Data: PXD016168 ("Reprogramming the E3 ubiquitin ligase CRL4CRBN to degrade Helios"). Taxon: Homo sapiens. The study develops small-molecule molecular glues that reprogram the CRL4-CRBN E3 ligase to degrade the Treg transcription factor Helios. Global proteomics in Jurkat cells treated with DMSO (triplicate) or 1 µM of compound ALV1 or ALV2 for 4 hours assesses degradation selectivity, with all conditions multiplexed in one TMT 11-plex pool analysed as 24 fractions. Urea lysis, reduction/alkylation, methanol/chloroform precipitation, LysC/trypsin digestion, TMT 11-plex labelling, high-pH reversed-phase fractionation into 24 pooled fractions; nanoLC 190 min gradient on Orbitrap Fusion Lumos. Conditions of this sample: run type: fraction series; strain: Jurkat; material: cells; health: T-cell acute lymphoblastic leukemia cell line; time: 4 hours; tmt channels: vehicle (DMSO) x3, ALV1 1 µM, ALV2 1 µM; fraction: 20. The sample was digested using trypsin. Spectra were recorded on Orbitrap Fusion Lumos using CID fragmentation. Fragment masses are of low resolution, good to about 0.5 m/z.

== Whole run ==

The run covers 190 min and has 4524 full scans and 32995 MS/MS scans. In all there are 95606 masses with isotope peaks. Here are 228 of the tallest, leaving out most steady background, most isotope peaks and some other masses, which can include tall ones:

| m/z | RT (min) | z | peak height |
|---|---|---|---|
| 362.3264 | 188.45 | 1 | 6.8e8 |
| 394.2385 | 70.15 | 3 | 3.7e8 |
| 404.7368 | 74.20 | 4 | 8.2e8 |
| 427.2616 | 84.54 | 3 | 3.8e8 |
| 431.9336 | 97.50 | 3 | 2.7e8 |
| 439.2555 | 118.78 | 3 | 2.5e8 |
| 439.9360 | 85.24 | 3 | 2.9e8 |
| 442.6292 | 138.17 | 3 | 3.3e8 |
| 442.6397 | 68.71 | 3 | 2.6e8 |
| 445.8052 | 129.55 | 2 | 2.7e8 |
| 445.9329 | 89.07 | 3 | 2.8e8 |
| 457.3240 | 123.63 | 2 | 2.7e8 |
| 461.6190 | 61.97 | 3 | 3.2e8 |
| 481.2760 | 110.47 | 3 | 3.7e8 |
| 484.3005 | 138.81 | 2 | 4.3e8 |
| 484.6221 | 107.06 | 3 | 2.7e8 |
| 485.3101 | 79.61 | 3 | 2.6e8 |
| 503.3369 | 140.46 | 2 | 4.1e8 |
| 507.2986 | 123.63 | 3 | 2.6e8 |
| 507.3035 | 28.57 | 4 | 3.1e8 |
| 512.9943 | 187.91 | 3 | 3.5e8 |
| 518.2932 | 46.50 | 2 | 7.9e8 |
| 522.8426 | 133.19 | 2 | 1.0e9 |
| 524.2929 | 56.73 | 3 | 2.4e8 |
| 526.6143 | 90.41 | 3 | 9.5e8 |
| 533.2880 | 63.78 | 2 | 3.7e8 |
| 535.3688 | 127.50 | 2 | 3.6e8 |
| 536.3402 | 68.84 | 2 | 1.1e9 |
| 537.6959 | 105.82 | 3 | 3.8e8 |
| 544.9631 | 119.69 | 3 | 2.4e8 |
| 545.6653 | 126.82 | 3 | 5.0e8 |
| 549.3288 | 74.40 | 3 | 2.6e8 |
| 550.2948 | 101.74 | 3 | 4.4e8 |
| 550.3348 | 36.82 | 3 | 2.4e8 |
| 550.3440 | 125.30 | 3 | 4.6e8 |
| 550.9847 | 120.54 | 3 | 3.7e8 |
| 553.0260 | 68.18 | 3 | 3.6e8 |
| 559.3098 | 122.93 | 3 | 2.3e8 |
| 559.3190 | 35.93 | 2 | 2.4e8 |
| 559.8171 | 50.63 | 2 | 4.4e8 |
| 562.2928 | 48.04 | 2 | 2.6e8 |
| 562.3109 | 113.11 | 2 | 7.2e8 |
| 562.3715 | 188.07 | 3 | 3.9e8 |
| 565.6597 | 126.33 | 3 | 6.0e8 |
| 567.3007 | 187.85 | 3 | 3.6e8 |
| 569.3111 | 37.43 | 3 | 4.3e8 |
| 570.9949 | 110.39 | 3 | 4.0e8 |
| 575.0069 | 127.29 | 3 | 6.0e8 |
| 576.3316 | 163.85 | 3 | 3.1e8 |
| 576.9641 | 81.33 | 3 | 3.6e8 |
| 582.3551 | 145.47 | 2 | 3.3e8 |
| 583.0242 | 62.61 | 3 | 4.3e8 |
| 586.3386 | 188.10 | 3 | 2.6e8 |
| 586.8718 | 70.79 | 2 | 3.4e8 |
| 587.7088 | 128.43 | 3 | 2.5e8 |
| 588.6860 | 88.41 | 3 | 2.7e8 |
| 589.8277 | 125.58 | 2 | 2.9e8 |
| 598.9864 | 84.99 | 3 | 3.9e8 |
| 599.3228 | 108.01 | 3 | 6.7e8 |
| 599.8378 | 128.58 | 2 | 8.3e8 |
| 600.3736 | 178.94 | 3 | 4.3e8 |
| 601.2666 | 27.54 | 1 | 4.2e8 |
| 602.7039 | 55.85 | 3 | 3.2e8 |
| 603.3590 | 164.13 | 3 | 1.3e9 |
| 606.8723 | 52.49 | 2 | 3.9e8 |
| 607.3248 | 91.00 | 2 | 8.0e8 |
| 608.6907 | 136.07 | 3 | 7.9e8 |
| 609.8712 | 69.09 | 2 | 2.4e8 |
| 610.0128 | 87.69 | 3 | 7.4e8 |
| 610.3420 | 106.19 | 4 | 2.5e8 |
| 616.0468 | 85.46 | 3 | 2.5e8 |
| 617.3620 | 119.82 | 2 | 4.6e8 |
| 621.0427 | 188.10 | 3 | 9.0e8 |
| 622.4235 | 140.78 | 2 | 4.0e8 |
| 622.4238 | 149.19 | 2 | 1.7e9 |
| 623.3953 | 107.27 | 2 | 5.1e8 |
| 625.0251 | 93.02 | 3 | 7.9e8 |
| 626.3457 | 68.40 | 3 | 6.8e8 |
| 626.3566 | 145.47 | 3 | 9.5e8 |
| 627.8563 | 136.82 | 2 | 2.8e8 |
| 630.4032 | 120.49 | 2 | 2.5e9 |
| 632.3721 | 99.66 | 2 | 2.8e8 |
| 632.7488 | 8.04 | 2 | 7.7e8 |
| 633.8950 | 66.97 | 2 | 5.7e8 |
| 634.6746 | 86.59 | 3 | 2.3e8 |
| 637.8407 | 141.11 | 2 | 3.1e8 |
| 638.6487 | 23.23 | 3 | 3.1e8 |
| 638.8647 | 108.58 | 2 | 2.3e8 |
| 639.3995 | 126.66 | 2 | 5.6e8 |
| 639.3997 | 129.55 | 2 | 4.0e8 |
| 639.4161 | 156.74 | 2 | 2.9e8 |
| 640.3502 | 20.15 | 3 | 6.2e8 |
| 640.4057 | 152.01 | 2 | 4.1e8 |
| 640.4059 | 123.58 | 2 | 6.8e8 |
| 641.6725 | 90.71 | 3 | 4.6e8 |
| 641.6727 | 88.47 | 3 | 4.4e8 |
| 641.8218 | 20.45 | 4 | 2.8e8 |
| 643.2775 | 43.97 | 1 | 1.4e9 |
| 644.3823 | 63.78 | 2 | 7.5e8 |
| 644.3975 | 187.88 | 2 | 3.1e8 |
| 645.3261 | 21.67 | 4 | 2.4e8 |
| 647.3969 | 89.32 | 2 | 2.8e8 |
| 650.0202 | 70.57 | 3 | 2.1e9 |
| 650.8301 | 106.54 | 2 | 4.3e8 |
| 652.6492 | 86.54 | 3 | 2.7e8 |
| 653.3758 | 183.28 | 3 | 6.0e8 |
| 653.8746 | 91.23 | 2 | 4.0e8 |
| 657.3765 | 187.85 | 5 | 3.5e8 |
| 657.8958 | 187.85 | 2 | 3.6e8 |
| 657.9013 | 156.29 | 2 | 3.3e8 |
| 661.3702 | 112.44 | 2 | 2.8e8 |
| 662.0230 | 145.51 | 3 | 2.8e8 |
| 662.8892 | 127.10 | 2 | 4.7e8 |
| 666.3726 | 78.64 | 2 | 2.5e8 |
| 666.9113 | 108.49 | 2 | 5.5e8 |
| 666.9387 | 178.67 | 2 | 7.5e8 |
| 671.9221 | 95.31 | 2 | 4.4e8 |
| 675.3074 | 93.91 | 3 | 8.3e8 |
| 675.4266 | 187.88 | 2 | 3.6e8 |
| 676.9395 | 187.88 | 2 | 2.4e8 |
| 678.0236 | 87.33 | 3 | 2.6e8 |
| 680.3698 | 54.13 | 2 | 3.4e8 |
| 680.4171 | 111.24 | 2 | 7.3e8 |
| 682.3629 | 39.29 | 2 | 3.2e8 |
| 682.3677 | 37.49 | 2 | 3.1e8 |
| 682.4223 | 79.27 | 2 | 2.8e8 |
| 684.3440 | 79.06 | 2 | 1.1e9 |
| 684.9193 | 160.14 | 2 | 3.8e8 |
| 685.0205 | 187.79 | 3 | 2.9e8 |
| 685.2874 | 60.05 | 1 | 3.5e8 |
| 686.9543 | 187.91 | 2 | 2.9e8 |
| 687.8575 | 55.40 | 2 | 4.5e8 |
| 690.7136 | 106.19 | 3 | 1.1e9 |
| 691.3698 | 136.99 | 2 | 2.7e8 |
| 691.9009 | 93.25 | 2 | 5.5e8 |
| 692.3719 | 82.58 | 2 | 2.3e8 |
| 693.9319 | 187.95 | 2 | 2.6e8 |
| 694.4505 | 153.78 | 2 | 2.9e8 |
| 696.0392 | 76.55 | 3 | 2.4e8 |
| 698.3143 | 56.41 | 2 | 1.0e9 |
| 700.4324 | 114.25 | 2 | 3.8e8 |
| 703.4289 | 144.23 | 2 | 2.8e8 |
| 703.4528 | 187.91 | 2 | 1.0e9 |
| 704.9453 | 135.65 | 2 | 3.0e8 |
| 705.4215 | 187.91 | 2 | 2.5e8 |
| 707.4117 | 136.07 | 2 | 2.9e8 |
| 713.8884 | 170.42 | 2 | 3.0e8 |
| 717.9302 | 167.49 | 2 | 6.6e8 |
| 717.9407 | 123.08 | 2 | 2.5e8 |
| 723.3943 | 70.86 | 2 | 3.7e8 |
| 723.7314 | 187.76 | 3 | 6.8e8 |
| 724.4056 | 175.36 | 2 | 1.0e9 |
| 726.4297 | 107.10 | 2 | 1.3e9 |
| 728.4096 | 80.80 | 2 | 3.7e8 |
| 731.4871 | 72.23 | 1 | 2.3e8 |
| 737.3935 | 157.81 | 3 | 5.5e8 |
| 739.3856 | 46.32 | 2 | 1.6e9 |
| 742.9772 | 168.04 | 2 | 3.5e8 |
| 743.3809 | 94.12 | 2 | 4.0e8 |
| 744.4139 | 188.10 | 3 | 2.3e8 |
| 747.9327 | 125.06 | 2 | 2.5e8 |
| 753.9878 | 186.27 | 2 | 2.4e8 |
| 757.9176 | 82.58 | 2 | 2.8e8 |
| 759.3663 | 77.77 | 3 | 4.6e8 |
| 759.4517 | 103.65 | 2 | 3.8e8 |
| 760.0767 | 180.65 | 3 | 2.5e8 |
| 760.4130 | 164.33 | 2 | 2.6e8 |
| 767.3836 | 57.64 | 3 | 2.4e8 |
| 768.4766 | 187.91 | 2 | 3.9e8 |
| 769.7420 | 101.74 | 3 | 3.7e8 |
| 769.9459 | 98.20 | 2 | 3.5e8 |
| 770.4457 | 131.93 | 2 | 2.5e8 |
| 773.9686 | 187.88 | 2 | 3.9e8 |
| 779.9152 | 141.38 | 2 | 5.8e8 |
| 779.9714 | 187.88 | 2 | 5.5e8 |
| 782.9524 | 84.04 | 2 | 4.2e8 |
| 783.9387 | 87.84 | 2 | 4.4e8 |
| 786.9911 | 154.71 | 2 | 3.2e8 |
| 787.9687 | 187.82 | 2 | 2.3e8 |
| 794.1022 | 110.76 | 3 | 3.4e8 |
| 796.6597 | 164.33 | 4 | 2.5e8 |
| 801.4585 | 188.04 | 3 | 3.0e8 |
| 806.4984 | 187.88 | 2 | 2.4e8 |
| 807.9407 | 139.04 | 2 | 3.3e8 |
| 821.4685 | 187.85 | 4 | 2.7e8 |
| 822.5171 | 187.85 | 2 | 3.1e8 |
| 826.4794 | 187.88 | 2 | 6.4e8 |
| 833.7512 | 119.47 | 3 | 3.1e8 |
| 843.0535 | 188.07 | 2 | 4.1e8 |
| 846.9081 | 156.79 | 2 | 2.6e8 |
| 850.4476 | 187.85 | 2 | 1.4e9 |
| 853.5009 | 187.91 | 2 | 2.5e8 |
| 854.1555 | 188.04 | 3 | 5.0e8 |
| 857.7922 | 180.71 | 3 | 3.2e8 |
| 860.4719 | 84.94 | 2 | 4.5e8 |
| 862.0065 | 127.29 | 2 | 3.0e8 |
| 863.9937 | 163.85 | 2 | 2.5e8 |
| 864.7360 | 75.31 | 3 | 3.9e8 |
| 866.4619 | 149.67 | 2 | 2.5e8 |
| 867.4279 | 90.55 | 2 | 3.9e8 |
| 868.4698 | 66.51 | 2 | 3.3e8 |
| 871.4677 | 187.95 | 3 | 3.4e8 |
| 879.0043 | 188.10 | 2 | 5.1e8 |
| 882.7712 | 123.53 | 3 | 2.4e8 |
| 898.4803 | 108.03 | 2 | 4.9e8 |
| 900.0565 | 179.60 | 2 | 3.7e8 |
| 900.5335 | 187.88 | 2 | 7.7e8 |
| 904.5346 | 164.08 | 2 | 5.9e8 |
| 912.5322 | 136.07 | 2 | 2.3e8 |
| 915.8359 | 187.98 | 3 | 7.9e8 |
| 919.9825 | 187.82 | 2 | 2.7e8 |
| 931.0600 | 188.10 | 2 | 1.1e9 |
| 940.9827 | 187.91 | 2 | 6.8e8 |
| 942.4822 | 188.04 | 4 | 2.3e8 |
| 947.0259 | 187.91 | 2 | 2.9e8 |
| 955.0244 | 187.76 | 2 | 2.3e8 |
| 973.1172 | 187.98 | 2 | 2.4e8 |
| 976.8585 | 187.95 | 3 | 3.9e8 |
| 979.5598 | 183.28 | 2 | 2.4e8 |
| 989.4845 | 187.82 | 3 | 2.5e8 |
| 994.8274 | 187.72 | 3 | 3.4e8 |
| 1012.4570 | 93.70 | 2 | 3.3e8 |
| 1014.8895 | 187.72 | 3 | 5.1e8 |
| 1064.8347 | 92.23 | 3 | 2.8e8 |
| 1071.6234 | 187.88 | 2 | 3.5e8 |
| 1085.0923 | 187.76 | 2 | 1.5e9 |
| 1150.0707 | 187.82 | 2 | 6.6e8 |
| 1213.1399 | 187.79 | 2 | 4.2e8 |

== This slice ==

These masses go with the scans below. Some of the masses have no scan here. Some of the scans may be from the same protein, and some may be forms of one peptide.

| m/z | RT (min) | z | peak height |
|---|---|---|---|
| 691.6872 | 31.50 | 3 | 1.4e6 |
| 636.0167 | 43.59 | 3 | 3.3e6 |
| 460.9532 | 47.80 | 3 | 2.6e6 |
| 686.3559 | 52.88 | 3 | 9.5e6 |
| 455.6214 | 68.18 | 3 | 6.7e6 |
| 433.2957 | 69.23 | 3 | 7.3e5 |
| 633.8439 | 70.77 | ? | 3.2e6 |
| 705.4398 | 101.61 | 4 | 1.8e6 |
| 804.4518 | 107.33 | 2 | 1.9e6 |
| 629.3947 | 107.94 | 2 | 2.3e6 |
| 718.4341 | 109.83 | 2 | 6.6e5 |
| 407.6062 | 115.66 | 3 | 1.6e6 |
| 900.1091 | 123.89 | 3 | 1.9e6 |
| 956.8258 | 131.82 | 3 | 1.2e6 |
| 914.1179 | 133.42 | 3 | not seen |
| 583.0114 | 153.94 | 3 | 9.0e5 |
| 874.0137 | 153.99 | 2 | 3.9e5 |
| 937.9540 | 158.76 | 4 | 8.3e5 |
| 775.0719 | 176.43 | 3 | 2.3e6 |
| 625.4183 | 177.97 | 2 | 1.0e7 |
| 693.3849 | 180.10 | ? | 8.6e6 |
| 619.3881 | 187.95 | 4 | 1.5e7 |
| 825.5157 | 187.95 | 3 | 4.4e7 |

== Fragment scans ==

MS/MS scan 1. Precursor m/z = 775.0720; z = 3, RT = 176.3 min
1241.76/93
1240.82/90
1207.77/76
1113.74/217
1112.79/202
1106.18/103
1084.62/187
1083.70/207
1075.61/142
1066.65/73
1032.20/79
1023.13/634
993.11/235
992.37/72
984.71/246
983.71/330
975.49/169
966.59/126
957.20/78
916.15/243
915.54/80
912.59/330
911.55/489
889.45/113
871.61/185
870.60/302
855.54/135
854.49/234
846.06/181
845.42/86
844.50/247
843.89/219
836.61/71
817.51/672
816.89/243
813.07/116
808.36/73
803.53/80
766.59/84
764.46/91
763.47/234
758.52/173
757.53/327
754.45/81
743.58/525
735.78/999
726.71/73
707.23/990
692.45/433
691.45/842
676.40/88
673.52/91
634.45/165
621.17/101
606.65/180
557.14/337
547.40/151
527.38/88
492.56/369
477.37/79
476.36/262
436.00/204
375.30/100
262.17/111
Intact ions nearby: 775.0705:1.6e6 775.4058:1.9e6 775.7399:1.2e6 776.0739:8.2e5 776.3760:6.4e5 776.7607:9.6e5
Fragment annotation:
262.17 → y2
375.30 → y3
476.36 → y4
547.40 → y5
634.45 → y6
691.45 → y7
854.49 → y8
911.55 → y9
1083.70 → y11
606.65 → y12^2
527.38 → b3
757.53 → b5
870.60 → b6
436.00 → b6^2
983.71 → b7
492.56 → b7^2
1112.79 → b8
557.14 → b8^2
1240.82 → b9
707.23 → b11^2
735.78 → b12^2
816.89 → b13^2
673.52 → y7-H2O
726.71 → b12-H2O^2
915.54 → b16-H2O^2
477.37 → y4 13C
692.45 → y7 13C
758.52 → b5 13C
855.54 → y8 13C
871.61 → b6 13C
912.59 → y9 13C
984.71 → b7 13C
Proposed sequence: (+229.16)-SPITELLEQN(+0.98)GGYGSATLSR - good, 85%
Source protein: Cyclin-G-associated kinase (GAK, O14976)

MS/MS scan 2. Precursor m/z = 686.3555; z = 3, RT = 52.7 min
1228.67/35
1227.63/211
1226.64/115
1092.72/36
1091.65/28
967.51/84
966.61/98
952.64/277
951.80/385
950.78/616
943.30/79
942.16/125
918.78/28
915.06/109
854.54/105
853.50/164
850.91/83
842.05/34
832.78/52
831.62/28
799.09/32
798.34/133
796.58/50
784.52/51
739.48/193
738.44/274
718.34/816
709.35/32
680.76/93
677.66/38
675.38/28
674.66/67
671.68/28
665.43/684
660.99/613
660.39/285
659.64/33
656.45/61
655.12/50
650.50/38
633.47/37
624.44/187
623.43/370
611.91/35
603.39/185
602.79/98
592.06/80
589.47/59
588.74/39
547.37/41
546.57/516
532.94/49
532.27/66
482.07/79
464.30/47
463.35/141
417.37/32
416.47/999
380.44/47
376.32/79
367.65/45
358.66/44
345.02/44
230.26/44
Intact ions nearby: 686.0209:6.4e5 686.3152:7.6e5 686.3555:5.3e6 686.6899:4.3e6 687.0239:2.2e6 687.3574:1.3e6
Fragment annotation:
376.32 → y1
463.35 → y2
623.43 → y3
738.44 → y4
853.50 → y5
966.61 → y6
1226.64 → y8
831.62 → b3
416.47 → b3^2
1091.65 → b5
546.57 → b5^2
602.79 → b6^2
660.39 → b7^2
718.34 → b8^2
798.34 → b9^2
680.76 → precursor-H2O^3
464.30 → y2 13C
624.44 → y3 13C
854.54 → y5 13C
Proposed sequence: (+229.16)-K(+229.16)EDMELDDC(+57.02)SK(+229.16) - firm, 99%
Source protein: Sarcoplasmic/endoplasmic reticulum calcium ATPase 3 (ATP2A3, Q93084)

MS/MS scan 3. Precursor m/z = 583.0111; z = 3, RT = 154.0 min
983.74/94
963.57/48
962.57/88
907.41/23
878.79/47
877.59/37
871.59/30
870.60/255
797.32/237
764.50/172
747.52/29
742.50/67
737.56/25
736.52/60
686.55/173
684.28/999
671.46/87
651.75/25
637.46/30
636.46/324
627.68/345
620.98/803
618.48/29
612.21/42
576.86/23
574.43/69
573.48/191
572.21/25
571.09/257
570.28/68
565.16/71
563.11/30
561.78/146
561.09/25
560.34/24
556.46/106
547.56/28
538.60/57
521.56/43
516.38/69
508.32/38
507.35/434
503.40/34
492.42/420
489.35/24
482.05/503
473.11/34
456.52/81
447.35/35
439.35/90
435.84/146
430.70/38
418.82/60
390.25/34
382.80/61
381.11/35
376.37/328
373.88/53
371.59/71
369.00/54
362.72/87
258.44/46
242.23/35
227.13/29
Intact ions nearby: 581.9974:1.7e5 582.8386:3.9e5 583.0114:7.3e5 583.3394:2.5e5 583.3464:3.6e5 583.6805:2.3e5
Fragment annotation:
376.37 → y1
507.35 → y2
636.46 → y3
764.50 → y4
382.80 → y4^2
877.59 → y5
503.40 → y6^2
671.46 → b4
742.50 → b5
870.60 → b6
435.84 → b6^2
983.74 → b7
492.42 → b7^2
556.46 → b8^2
620.98 → b9^2
686.55 → b10^2
489.35 → y2-H2O
618.48 → y3-H2O
362.72 → b5-H2O^2
439.35 → y5^2 or b2-H2O
508.32 → y2 13C
637.46 → y3 13C
871.59 → b6 13C
Proposed sequence: (+229.16)-NILTAQLQEMK(+229.16) - firm, 99%
Source protein: Golgin subfamily A member 1 (GOLGA1, Q92805)

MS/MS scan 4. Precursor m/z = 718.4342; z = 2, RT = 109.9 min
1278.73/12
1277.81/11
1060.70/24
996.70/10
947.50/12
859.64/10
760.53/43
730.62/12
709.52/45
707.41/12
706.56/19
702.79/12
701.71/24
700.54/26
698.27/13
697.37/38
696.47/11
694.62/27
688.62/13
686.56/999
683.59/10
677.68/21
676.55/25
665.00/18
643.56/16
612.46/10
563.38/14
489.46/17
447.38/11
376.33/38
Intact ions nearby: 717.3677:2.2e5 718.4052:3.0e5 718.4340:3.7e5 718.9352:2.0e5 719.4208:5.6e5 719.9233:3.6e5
Fragment annotation:
376.33 → y1
489.46 → y2
1060.70 → b7
709.52 → precursor-H2O^2
Proposed sequence: (+229.16)-SM(+15.99)IEQLIK(+229.16) - good, 85%
Source protein: Proteasome adapter and scaffold protein ECM29 (ECPAS, Q5VYK3)

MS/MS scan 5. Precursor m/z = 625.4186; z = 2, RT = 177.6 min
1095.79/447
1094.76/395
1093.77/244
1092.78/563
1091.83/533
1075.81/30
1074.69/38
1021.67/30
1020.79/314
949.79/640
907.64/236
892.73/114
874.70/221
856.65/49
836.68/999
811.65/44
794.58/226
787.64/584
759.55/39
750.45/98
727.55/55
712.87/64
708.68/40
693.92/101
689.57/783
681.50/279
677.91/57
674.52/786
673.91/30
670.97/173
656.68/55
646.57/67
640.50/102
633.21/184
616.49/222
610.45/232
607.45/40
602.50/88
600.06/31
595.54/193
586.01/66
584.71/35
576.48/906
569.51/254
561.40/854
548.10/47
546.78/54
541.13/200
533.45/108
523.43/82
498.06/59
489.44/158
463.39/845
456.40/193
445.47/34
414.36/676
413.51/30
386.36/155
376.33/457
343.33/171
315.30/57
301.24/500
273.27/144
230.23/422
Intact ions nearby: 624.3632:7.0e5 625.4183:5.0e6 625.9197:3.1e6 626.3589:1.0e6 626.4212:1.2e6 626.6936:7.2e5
Fragment annotation:
376.33 → y1
463.39 → y2
576.48 → y3
689.57 → y4
836.68 → y5
949.79 → y6
301.24 → b1
414.36 → b2
561.40 → b3
674.52 → b4
787.64 → b5
874.70 → b6
445.47 → y2-H2O
856.65 → b6-H2O
273.27 → a1
386.36 → a2
533.45 → a3
646.57 → a4
759.55 → a5
616.49 → precursor-H2O^2
Proposed sequence: (+229.16)-ALFLLSK(+229.16) - firm, 99%
Source protein: MAU2 chromatid cohesion factor homolog (MAU2, Q9Y6X3)

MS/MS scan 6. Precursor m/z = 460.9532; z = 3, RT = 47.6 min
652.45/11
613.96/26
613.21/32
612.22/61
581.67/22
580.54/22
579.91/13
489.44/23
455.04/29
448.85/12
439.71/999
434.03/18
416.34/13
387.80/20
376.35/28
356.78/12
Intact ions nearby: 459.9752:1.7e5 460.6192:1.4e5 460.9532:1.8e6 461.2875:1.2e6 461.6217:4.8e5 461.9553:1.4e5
Fragment annotation:
376.35 → y1
489.44 → y2
Proposed sequence: (+229.16)-VRPM(+15.99)YLK(+229.16) - good, 90%
Source protein: Protein KRI1 homolog (KRI1, Q8N9T8)

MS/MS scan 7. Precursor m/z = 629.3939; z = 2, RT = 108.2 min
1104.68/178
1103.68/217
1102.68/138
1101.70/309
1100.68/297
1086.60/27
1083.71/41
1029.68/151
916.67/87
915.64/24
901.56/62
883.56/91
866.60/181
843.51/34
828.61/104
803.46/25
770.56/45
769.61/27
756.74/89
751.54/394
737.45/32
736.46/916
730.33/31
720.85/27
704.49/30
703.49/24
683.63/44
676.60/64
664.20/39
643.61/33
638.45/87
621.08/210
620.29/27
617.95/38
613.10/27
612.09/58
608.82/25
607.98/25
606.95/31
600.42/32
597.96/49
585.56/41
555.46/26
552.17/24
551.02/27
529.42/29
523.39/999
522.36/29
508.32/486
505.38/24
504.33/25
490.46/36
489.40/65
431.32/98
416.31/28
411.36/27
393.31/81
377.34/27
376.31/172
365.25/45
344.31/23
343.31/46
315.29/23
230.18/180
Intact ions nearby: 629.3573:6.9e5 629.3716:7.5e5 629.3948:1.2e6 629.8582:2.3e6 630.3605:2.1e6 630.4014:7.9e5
Fragment annotation: no assignments
Proposed sequence: unassigned

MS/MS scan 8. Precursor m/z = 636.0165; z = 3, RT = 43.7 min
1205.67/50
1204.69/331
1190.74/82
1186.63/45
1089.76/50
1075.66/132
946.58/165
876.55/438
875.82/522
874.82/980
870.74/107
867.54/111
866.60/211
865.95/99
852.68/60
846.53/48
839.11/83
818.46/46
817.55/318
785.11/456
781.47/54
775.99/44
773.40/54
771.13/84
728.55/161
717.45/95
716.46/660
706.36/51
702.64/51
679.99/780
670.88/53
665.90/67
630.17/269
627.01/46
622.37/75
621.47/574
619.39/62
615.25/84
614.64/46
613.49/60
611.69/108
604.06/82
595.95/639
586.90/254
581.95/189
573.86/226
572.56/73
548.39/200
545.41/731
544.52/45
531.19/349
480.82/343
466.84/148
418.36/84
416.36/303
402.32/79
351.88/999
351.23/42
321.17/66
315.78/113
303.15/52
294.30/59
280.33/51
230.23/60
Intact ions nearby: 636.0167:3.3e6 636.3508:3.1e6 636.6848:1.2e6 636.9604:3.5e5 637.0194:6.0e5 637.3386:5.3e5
Fragment annotation:
548.39 → y4
619.39 → y5
716.46 → y6
817.55 → y7
946.58 → y8
1075.66 → y9
1204.69 → y10
294.30 → b1^2
702.64 → b2
351.88 → b2^2
416.36 → b3^2
480.82 → b4^2
1089.76 → b5
545.41 → b5^2
1190.74 → b6
595.95 → b6^2
679.99 → b8^2
728.55 → b9^2
785.11 → b10^2
866.60 → b11^2
321.17 → y2-NH3
1186.63 → y10-H2O
586.90 → b6-H2O^2
670.88 → b8-H2O^2
775.99 → b10-H2O^2
630.17 → precursor-H2O^3
717.45 → y6 13C
818.46 → y7 13C
1205.67 → y10 13C
Proposed sequence: (+229.16)-K(+229.16)DEEETPAPIYR - firm, 99%
Source protein: E3 ubiquitin-protein ligase HERC2 (HERC2, O95714)

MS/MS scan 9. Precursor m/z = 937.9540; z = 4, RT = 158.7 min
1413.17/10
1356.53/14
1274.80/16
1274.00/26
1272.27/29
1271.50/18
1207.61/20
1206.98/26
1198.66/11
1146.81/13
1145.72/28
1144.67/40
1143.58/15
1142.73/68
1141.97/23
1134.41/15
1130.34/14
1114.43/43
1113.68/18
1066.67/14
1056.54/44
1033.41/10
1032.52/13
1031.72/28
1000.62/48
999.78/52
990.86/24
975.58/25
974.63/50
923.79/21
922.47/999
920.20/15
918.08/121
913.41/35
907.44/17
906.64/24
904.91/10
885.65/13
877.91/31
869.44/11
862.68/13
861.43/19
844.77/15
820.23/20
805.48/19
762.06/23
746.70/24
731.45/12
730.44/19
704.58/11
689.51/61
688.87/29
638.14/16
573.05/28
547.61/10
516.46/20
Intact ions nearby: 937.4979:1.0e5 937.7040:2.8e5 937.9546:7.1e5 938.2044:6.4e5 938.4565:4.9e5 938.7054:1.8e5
Fragment annotation:
974.63 → b7
975.58 → b7 13C
Proposed sequence: (+229.16)-VTGNEMLGLEEGDLEDDFDPAQHDQLM(+15.99)QK(+229.16) - good, 90%
Source protein: Protein KRI1 homolog (KRI1, Q8N9T8)

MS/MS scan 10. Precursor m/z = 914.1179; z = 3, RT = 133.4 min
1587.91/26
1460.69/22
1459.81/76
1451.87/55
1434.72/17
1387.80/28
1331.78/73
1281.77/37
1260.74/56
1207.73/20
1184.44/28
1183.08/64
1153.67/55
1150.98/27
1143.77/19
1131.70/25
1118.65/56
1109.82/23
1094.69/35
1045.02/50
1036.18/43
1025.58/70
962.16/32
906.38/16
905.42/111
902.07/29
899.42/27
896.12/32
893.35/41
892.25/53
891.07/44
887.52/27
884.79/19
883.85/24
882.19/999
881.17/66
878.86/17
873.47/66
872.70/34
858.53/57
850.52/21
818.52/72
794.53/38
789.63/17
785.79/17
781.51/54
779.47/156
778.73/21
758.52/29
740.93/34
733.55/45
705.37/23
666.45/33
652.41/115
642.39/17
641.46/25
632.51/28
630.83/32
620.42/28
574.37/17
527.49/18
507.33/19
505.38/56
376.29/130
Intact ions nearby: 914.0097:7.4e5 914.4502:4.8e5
Fragment annotation:
376.29 → y1
505.38 → y2
652.41 → y3
781.51 → y4
1025.58 → y6
1153.67 → y7
1281.77 → y8
641.46 → y8^2
740.93 → y10^2
962.16 → y14^2
527.49 → b3
818.52 → b6
905.42 → b7
1131.70 → b9
1260.74 → b10
630.83 → b10^2
1331.78 → b11
666.45 → b11^2
1459.81 → b12
1587.91 → b13
794.53 → b13^2
858.53 → b14^2
1045.02 → b17^2
1118.65 → b18^2
1183.08 → b19^2
887.52 → b7-H2O
906.38 → b7 13C
1460.69 → b12 13C
Proposed sequence: (+229.16)-PLSSGFSPEEAQQQDEEFEK(+229.16) - firm, 99%
Source protein: 182 kDa tankyrase-1-binding protein (TNKS1BP1, Q9C0C2)

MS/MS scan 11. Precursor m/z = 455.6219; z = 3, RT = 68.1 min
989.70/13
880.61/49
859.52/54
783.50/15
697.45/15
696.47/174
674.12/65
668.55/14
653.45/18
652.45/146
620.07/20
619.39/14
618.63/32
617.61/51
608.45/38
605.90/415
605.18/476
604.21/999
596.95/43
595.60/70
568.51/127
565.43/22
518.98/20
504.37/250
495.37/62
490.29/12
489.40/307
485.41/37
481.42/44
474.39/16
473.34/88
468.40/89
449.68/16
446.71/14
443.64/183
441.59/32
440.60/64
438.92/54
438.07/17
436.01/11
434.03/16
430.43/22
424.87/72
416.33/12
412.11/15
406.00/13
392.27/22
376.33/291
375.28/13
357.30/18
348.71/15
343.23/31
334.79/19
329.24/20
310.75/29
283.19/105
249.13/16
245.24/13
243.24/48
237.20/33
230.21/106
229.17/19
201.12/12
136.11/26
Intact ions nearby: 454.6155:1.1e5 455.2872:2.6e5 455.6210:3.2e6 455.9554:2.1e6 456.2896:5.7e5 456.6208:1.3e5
Fragment annotation:
376.33 → y1
489.40 → y2
652.45 → y3
392.27 → y4^2
880.61 → y5
485.41 → b2
243.24 → b2^2
438.92 → b5^2
495.37 → b6^2
468.40 → b2-NH3
565.43 → b3-NH3
696.47 → b4-NH3
859.52 → b5-NH3
136.11 → imm(Y)
490.29 → y2 13C
653.45 → y3 13C
697.45 → b4-NH3 13C
Proposed sequence: (+229.16)-VRPMYLK(+229.16) - firm, 99%
Source protein: Protein KRI1 homolog (KRI1, Q8N9T8)

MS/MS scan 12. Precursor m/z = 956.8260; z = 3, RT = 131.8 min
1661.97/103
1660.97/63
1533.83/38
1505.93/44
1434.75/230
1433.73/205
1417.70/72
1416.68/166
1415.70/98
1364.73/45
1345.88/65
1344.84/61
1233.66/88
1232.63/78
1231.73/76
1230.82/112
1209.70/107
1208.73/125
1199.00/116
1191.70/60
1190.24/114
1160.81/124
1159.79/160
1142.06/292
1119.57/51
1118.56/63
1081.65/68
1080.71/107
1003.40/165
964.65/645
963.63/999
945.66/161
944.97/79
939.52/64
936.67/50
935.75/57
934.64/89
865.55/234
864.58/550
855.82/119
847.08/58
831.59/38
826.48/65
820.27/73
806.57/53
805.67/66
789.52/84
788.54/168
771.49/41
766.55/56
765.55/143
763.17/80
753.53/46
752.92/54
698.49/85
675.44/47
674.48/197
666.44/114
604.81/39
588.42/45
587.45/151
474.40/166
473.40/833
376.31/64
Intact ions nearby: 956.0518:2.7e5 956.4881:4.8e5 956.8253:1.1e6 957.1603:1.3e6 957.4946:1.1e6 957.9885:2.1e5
Fragment annotation:
376.31 → y1
473.40 → y2
587.45 → y3
674.48 → y4
788.54 → y5
1080.71 → y7
1208.73 → y8
1364.73 → y10
763.17 → y11^2
820.27 → y12^2
855.82 → y13^2
1003.40 → y16^2
666.44 → b4
765.55 → b5
864.58 → b6
963.63 → b7
1159.79 → b9
1230.82 → b10
1344.84 → b11
752.92 → b12^2
1660.97 → b14
1199.00 → b20^2
771.49 → y5-NH3
934.64 → y6-NH3
1191.70 → y8-NH3
945.66 → b7-H2O
474.40 → y2 13C
588.42 → y3 13C
675.44 → y4 13C
766.55 → b5 13C
789.52 → y5 13C
865.55 → b6 13C
935.75 → y6-NH3 13C
964.65 → b7 13C
1081.65 → y7 13C
1160.81 → b9 13C
1209.70 → y8 13C
1231.73 → b10 13C
Proposed sequence: (+229.16)-TYGDVVVPVANC(+57.02)GVQEYNSNPK(+229.16) - firm, 99%
Source protein: 2-oxoglutarate and iron-dependent oxygenase JMJD4 (JMJD4, Q9H9V9)

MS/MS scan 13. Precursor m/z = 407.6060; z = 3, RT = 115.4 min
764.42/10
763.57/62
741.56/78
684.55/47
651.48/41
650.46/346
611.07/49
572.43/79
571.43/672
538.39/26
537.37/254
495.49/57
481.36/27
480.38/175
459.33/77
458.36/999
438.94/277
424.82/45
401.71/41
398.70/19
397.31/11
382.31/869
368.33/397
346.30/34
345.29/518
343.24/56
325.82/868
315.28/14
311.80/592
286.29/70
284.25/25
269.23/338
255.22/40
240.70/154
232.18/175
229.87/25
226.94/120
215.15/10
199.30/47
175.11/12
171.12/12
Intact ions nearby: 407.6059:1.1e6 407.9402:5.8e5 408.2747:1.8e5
Fragment annotation:
232.18 → y2
345.29 → y3
458.36 → y4
229.87 → y4^2
571.43 → y5
286.29 → y5^2
684.55 → y6
741.56 → y7
343.24 → b1
480.38 → b2
240.70 → b2^2
537.37 → b3
269.23 → b3^2
650.46 → b4
325.82 → b4^2
763.57 → b5
382.31 → b5^2
438.94 → b6^2
495.49 → b7^2
459.33 → y4 13C
481.36 → b2 13C
538.39 → b3 13C
572.43 → y5 13C
651.48 → b4 13C
764.42 → b5 13C
Proposed sequence: (+229.16)-IHGLILLGR - firm, 99%
Source protein: E3 ubiquitin-protein ligase HERC2 (HERC2, O95714)

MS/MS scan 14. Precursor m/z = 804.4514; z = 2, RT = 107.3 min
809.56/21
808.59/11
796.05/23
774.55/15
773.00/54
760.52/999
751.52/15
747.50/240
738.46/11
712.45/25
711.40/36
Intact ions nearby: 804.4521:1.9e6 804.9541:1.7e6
Fragment annotation: no assignments
Proposed sequence: no peptide assigned

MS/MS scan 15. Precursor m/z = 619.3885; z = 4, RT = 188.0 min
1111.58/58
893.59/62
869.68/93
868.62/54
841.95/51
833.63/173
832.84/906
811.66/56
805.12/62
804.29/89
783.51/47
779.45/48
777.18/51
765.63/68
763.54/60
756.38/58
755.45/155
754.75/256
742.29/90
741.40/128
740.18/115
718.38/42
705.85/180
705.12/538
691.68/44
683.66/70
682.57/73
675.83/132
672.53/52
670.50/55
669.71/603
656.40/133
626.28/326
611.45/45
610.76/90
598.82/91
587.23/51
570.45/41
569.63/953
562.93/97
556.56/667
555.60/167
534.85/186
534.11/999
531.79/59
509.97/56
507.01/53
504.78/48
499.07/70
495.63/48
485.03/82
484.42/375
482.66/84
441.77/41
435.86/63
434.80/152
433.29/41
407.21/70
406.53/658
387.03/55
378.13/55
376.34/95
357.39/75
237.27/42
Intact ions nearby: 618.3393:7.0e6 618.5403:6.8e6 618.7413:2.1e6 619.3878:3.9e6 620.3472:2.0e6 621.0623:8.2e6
Fragment annotation:
376.34 → y1
811.66 → y5
406.53 → y5^2
484.42 → y6^2
534.11 → y7^2
569.63 → y8^2
626.28 → y9^2
682.57 → y10^2
740.18 → y11^2
804.29 → y12^2
656.40 → b4
755.45 → b5
868.62 → b6
434.80 → b6^2
1111.58 → b8
556.56 → b8^2
669.71 → b10^2
705.12 → b11^2
754.75 → b12^2
832.84 → b13^2
756.38 → b5 13C
Proposed sequence: (+229.16)-VPMVVLQDILAVRPPQIK(+229.16) - firm, 99%
Source protein: Chromatin assembly factor 1 subunit A (CHAF1A, Q13111)

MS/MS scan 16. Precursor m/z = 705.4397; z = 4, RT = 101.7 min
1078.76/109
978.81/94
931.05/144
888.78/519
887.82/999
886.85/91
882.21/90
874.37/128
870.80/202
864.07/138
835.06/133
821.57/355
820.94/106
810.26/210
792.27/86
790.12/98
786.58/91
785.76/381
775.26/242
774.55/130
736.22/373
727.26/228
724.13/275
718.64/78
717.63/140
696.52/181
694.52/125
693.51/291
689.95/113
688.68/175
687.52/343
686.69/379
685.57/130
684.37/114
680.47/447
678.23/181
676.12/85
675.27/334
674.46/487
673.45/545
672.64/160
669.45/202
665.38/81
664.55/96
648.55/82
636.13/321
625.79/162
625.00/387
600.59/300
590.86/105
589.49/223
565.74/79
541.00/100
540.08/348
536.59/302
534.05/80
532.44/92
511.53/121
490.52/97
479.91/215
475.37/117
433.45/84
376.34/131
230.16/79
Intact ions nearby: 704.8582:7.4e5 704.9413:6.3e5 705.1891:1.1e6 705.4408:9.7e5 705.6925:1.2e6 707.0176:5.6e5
Fragment annotation:
376.34 → y1
433.45 → y2
511.53 → y6^2
1078.76 → y7
540.08 → y7^2
589.49 → y8^2
625.00 → y9^2
724.13 → y11^2
774.55 → y12^2
810.26 → y13^2
874.37 → y14^2
931.05 → y15^2
479.91 → b5^2
536.59 → b6^2
600.59 → b7^2
636.13 → b8^2
686.69 → b9^2
736.22 → b10^2
785.76 → b11^2
820.94 → b12^2
870.80 → b13^2
Proposed sequence: (+229.16)-SQGK(+229.16)VLQATVVAVGSGSK(+229.16)GK(+229.16) picked at isotope +1 - firm, 98%
Source protein: 10 kDa heat shock protein, mitochondrial (HSPE1, P61604)

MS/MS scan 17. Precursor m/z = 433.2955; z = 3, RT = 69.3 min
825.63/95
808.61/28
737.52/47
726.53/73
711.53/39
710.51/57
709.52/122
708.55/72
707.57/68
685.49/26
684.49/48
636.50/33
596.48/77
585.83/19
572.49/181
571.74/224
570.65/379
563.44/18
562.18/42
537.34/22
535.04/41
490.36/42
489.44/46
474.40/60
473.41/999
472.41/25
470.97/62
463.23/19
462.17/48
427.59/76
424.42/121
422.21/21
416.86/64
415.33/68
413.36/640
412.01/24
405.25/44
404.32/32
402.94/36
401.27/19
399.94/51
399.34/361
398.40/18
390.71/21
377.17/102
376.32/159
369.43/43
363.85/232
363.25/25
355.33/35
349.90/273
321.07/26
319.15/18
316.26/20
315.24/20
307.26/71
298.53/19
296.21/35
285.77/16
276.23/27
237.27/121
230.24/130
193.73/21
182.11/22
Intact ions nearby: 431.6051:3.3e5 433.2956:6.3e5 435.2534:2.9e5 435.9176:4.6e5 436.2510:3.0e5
Fragment annotation:
376.32 → y1
473.41 → y2
237.27 → y2^2
572.49 → y3
726.53 → b4
363.85 → b4^2
825.63 → b5
413.36 → b5^2
596.48 → b3-NH3
708.55 → b4-H2O
709.52 → b4-NH3
474.40 → y2 13C
710.51 → b4-NH3 13C
Proposed sequence: (+229.16)-RLNLVPK(+229.16) - firm, 99%
Source protein: Chromatin assembly factor 1 subunit A (CHAF1A, Q13111)

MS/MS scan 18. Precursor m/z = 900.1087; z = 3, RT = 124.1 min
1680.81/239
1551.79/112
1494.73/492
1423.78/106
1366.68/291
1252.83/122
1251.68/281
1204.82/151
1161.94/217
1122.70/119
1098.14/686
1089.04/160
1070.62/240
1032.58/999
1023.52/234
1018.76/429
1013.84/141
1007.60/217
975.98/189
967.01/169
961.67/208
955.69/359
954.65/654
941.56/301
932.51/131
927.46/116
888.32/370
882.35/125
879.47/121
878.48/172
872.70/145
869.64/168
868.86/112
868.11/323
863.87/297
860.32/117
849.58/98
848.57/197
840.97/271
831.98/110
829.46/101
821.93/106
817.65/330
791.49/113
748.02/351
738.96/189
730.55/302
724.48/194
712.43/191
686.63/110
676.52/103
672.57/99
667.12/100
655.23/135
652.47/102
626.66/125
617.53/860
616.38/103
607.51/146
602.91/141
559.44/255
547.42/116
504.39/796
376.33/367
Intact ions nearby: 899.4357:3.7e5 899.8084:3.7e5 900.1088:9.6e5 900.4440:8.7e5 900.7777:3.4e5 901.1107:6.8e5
Fragment annotation:
376.33 → y1
504.39 → y2
617.53 → y3
730.55 → y4
817.65 → y5
961.67 → y7
1018.76 → y8
1204.82 → y10
602.91 → y10^2
667.12 → y12^2
724.48 → y13^2
954.65 → y17^2
547.42 → b3
676.52 → b4
791.49 → b5
878.48 → b6
1007.60 → b7
1122.70 → b8
1251.68 → b9
1366.68 → b10
1423.78 → b11
712.43 → b11^2
1494.73 → b12
748.02 → b12^2
1551.79 → b13
1680.81 → b14
840.97 → b14^2
869.64 → b15^2
941.56 → b17^2
1098.14 → b20^2
738.96 → b12-H2O^2
831.98 → b14-H2O^2
932.51 → b17-H2O^2
975.98 → b18-H2O^2
1032.58 → b19-H2O^2
879.47 → b6 13C
1252.83 → b9 13C
Proposed sequence: (+229.16)-AFVEDSEDEDGAGEGGSSLLQK(+229.16) - firm, 99%
Source protein: Protein KRI1 homolog (KRI1, Q8N9T8)

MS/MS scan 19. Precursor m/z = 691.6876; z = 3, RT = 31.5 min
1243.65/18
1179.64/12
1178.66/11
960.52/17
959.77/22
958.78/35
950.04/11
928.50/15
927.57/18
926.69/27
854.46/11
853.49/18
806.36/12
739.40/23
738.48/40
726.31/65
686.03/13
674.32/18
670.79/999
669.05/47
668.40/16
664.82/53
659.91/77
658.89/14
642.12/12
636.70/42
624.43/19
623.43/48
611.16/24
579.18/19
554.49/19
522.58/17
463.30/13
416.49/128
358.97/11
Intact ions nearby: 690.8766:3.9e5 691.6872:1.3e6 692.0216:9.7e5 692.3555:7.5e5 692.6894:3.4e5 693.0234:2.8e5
Against scan 2, the neutral mass is about 16.00 Da heavier. The peaks in common include that scan's b3^2, y3, y4 and y5. Moved by the same mass, divided by the ion's charge: that scan's b6^2 to 611.16, b8^2 to 726.31.
Fragment annotation:
623.43 → y3
738.48 → y4
853.49 → y5
416.49 → b3^2
611.16 → b6^2
726.31 → b8^2
670.79 → y9-H2O^2 or y9-NH3^2
624.43 → y3 13C
739.40 → y4 13C
854.46 → y5 13C
Proposed sequence: (+229.16)-K(+229.16)EDM(+15.99)ELDDC(+57.02)SK(+229.16) - firm, 99%
Source protein: Sarcoplasmic/endoplasmic reticulum calcium ATPase 3 (ATP2A3, Q93084)

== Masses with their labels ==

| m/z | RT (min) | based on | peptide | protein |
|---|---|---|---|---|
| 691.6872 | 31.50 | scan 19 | (+229.16)-K(+229.16)EDM(+15.99)ELDDC(+57.02)SK(+229.16) | ATP2A3 |
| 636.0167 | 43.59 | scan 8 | (+229.16)-K(+229.16)DEEETPAPIYR | HERC2 |
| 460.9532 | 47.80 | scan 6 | (+229.16)-VRPM(+15.99)YLK(+229.16) | KRI1 |
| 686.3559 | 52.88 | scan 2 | (+229.16)-K(+229.16)EDMELDDC(+57.02)SK(+229.16) | ATP2A3 |
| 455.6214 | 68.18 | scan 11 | (+229.16)-VRPMYLK(+229.16) | KRI1 |
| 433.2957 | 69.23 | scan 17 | (+229.16)-RLNLVPK(+229.16) | CHAF1A |
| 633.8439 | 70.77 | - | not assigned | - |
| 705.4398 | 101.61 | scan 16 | (+229.16)-SQGK(+229.16)VLQATVVAVGSGSK(+229.16)GK(+229.16) picked at isotope +1 | HSPE1 |
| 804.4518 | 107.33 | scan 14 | not assigned | - |
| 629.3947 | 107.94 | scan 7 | not assigned | - |
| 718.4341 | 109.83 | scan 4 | (+229.16)-SM(+15.99)IEQLIK(+229.16) | ECPAS |
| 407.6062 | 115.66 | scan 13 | (+229.16)-IHGLILLGR | HERC2 |
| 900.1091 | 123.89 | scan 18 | (+229.16)-AFVEDSEDEDGAGEGGSSLLQK(+229.16) | KRI1 |
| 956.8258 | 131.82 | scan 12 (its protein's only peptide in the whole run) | (+229.16)-TYGDVVVPVANC(+57.02)GVQEYNSNPK(+229.16) | JMJD4 (rests on one peptide) |
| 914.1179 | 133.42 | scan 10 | (+229.16)-PLSSGFSPEEAQQQDEEFEK(+229.16) | TNKS1BP1 |
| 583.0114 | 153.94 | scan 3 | (+229.16)-NILTAQLQEMK(+229.16) | GOLGA1 |
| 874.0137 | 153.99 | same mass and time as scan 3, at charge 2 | (+229.16)-NILTAQLQEMK(+229.16) | GOLGA1 |
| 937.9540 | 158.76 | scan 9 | (+229.16)-VTGNEMLGLEEGDLEDDFDPAQHDQLM(+15.99)QK(+229.16) | KRI1 |
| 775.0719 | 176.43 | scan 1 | (+229.16)-SPITELLEQN(+0.98)GGYGSATLSR | GAK |
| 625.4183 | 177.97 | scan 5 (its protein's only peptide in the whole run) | (+229.16)-ALFLLSK(+229.16) | MAU2 (rests on one peptide) |
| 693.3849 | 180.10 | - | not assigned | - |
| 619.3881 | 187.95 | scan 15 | (+229.16)-VPMVVLQDILAVRPPQIK(+229.16) | CHAF1A |
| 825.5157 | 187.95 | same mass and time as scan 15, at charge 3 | (+229.16)-VPMVVLQDILAVRPPQIK(+229.16) | CHAF1A |

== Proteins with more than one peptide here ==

- Scans 6, 9, 11 and 18: 3 peptides of Protein KRI1 homolog (KRI1, Q8N9T8). These scans cover residues 110-116, 166-187 and 371-399 of its 703 residues.
- Scans 8 and 13: 2 peptides of E3 ubiquitin-protein ligase HERC2 (HERC2, O95714). These scans cover residues 82-93 and 2904-2912 of its 4834 residues.
- Scans 15 and 17: 2 peptides of Chromatin assembly factor 1 subunit A (CHAF1A, Q13111). These scans cover residues 41-47 and 237-254 of its 956 residues.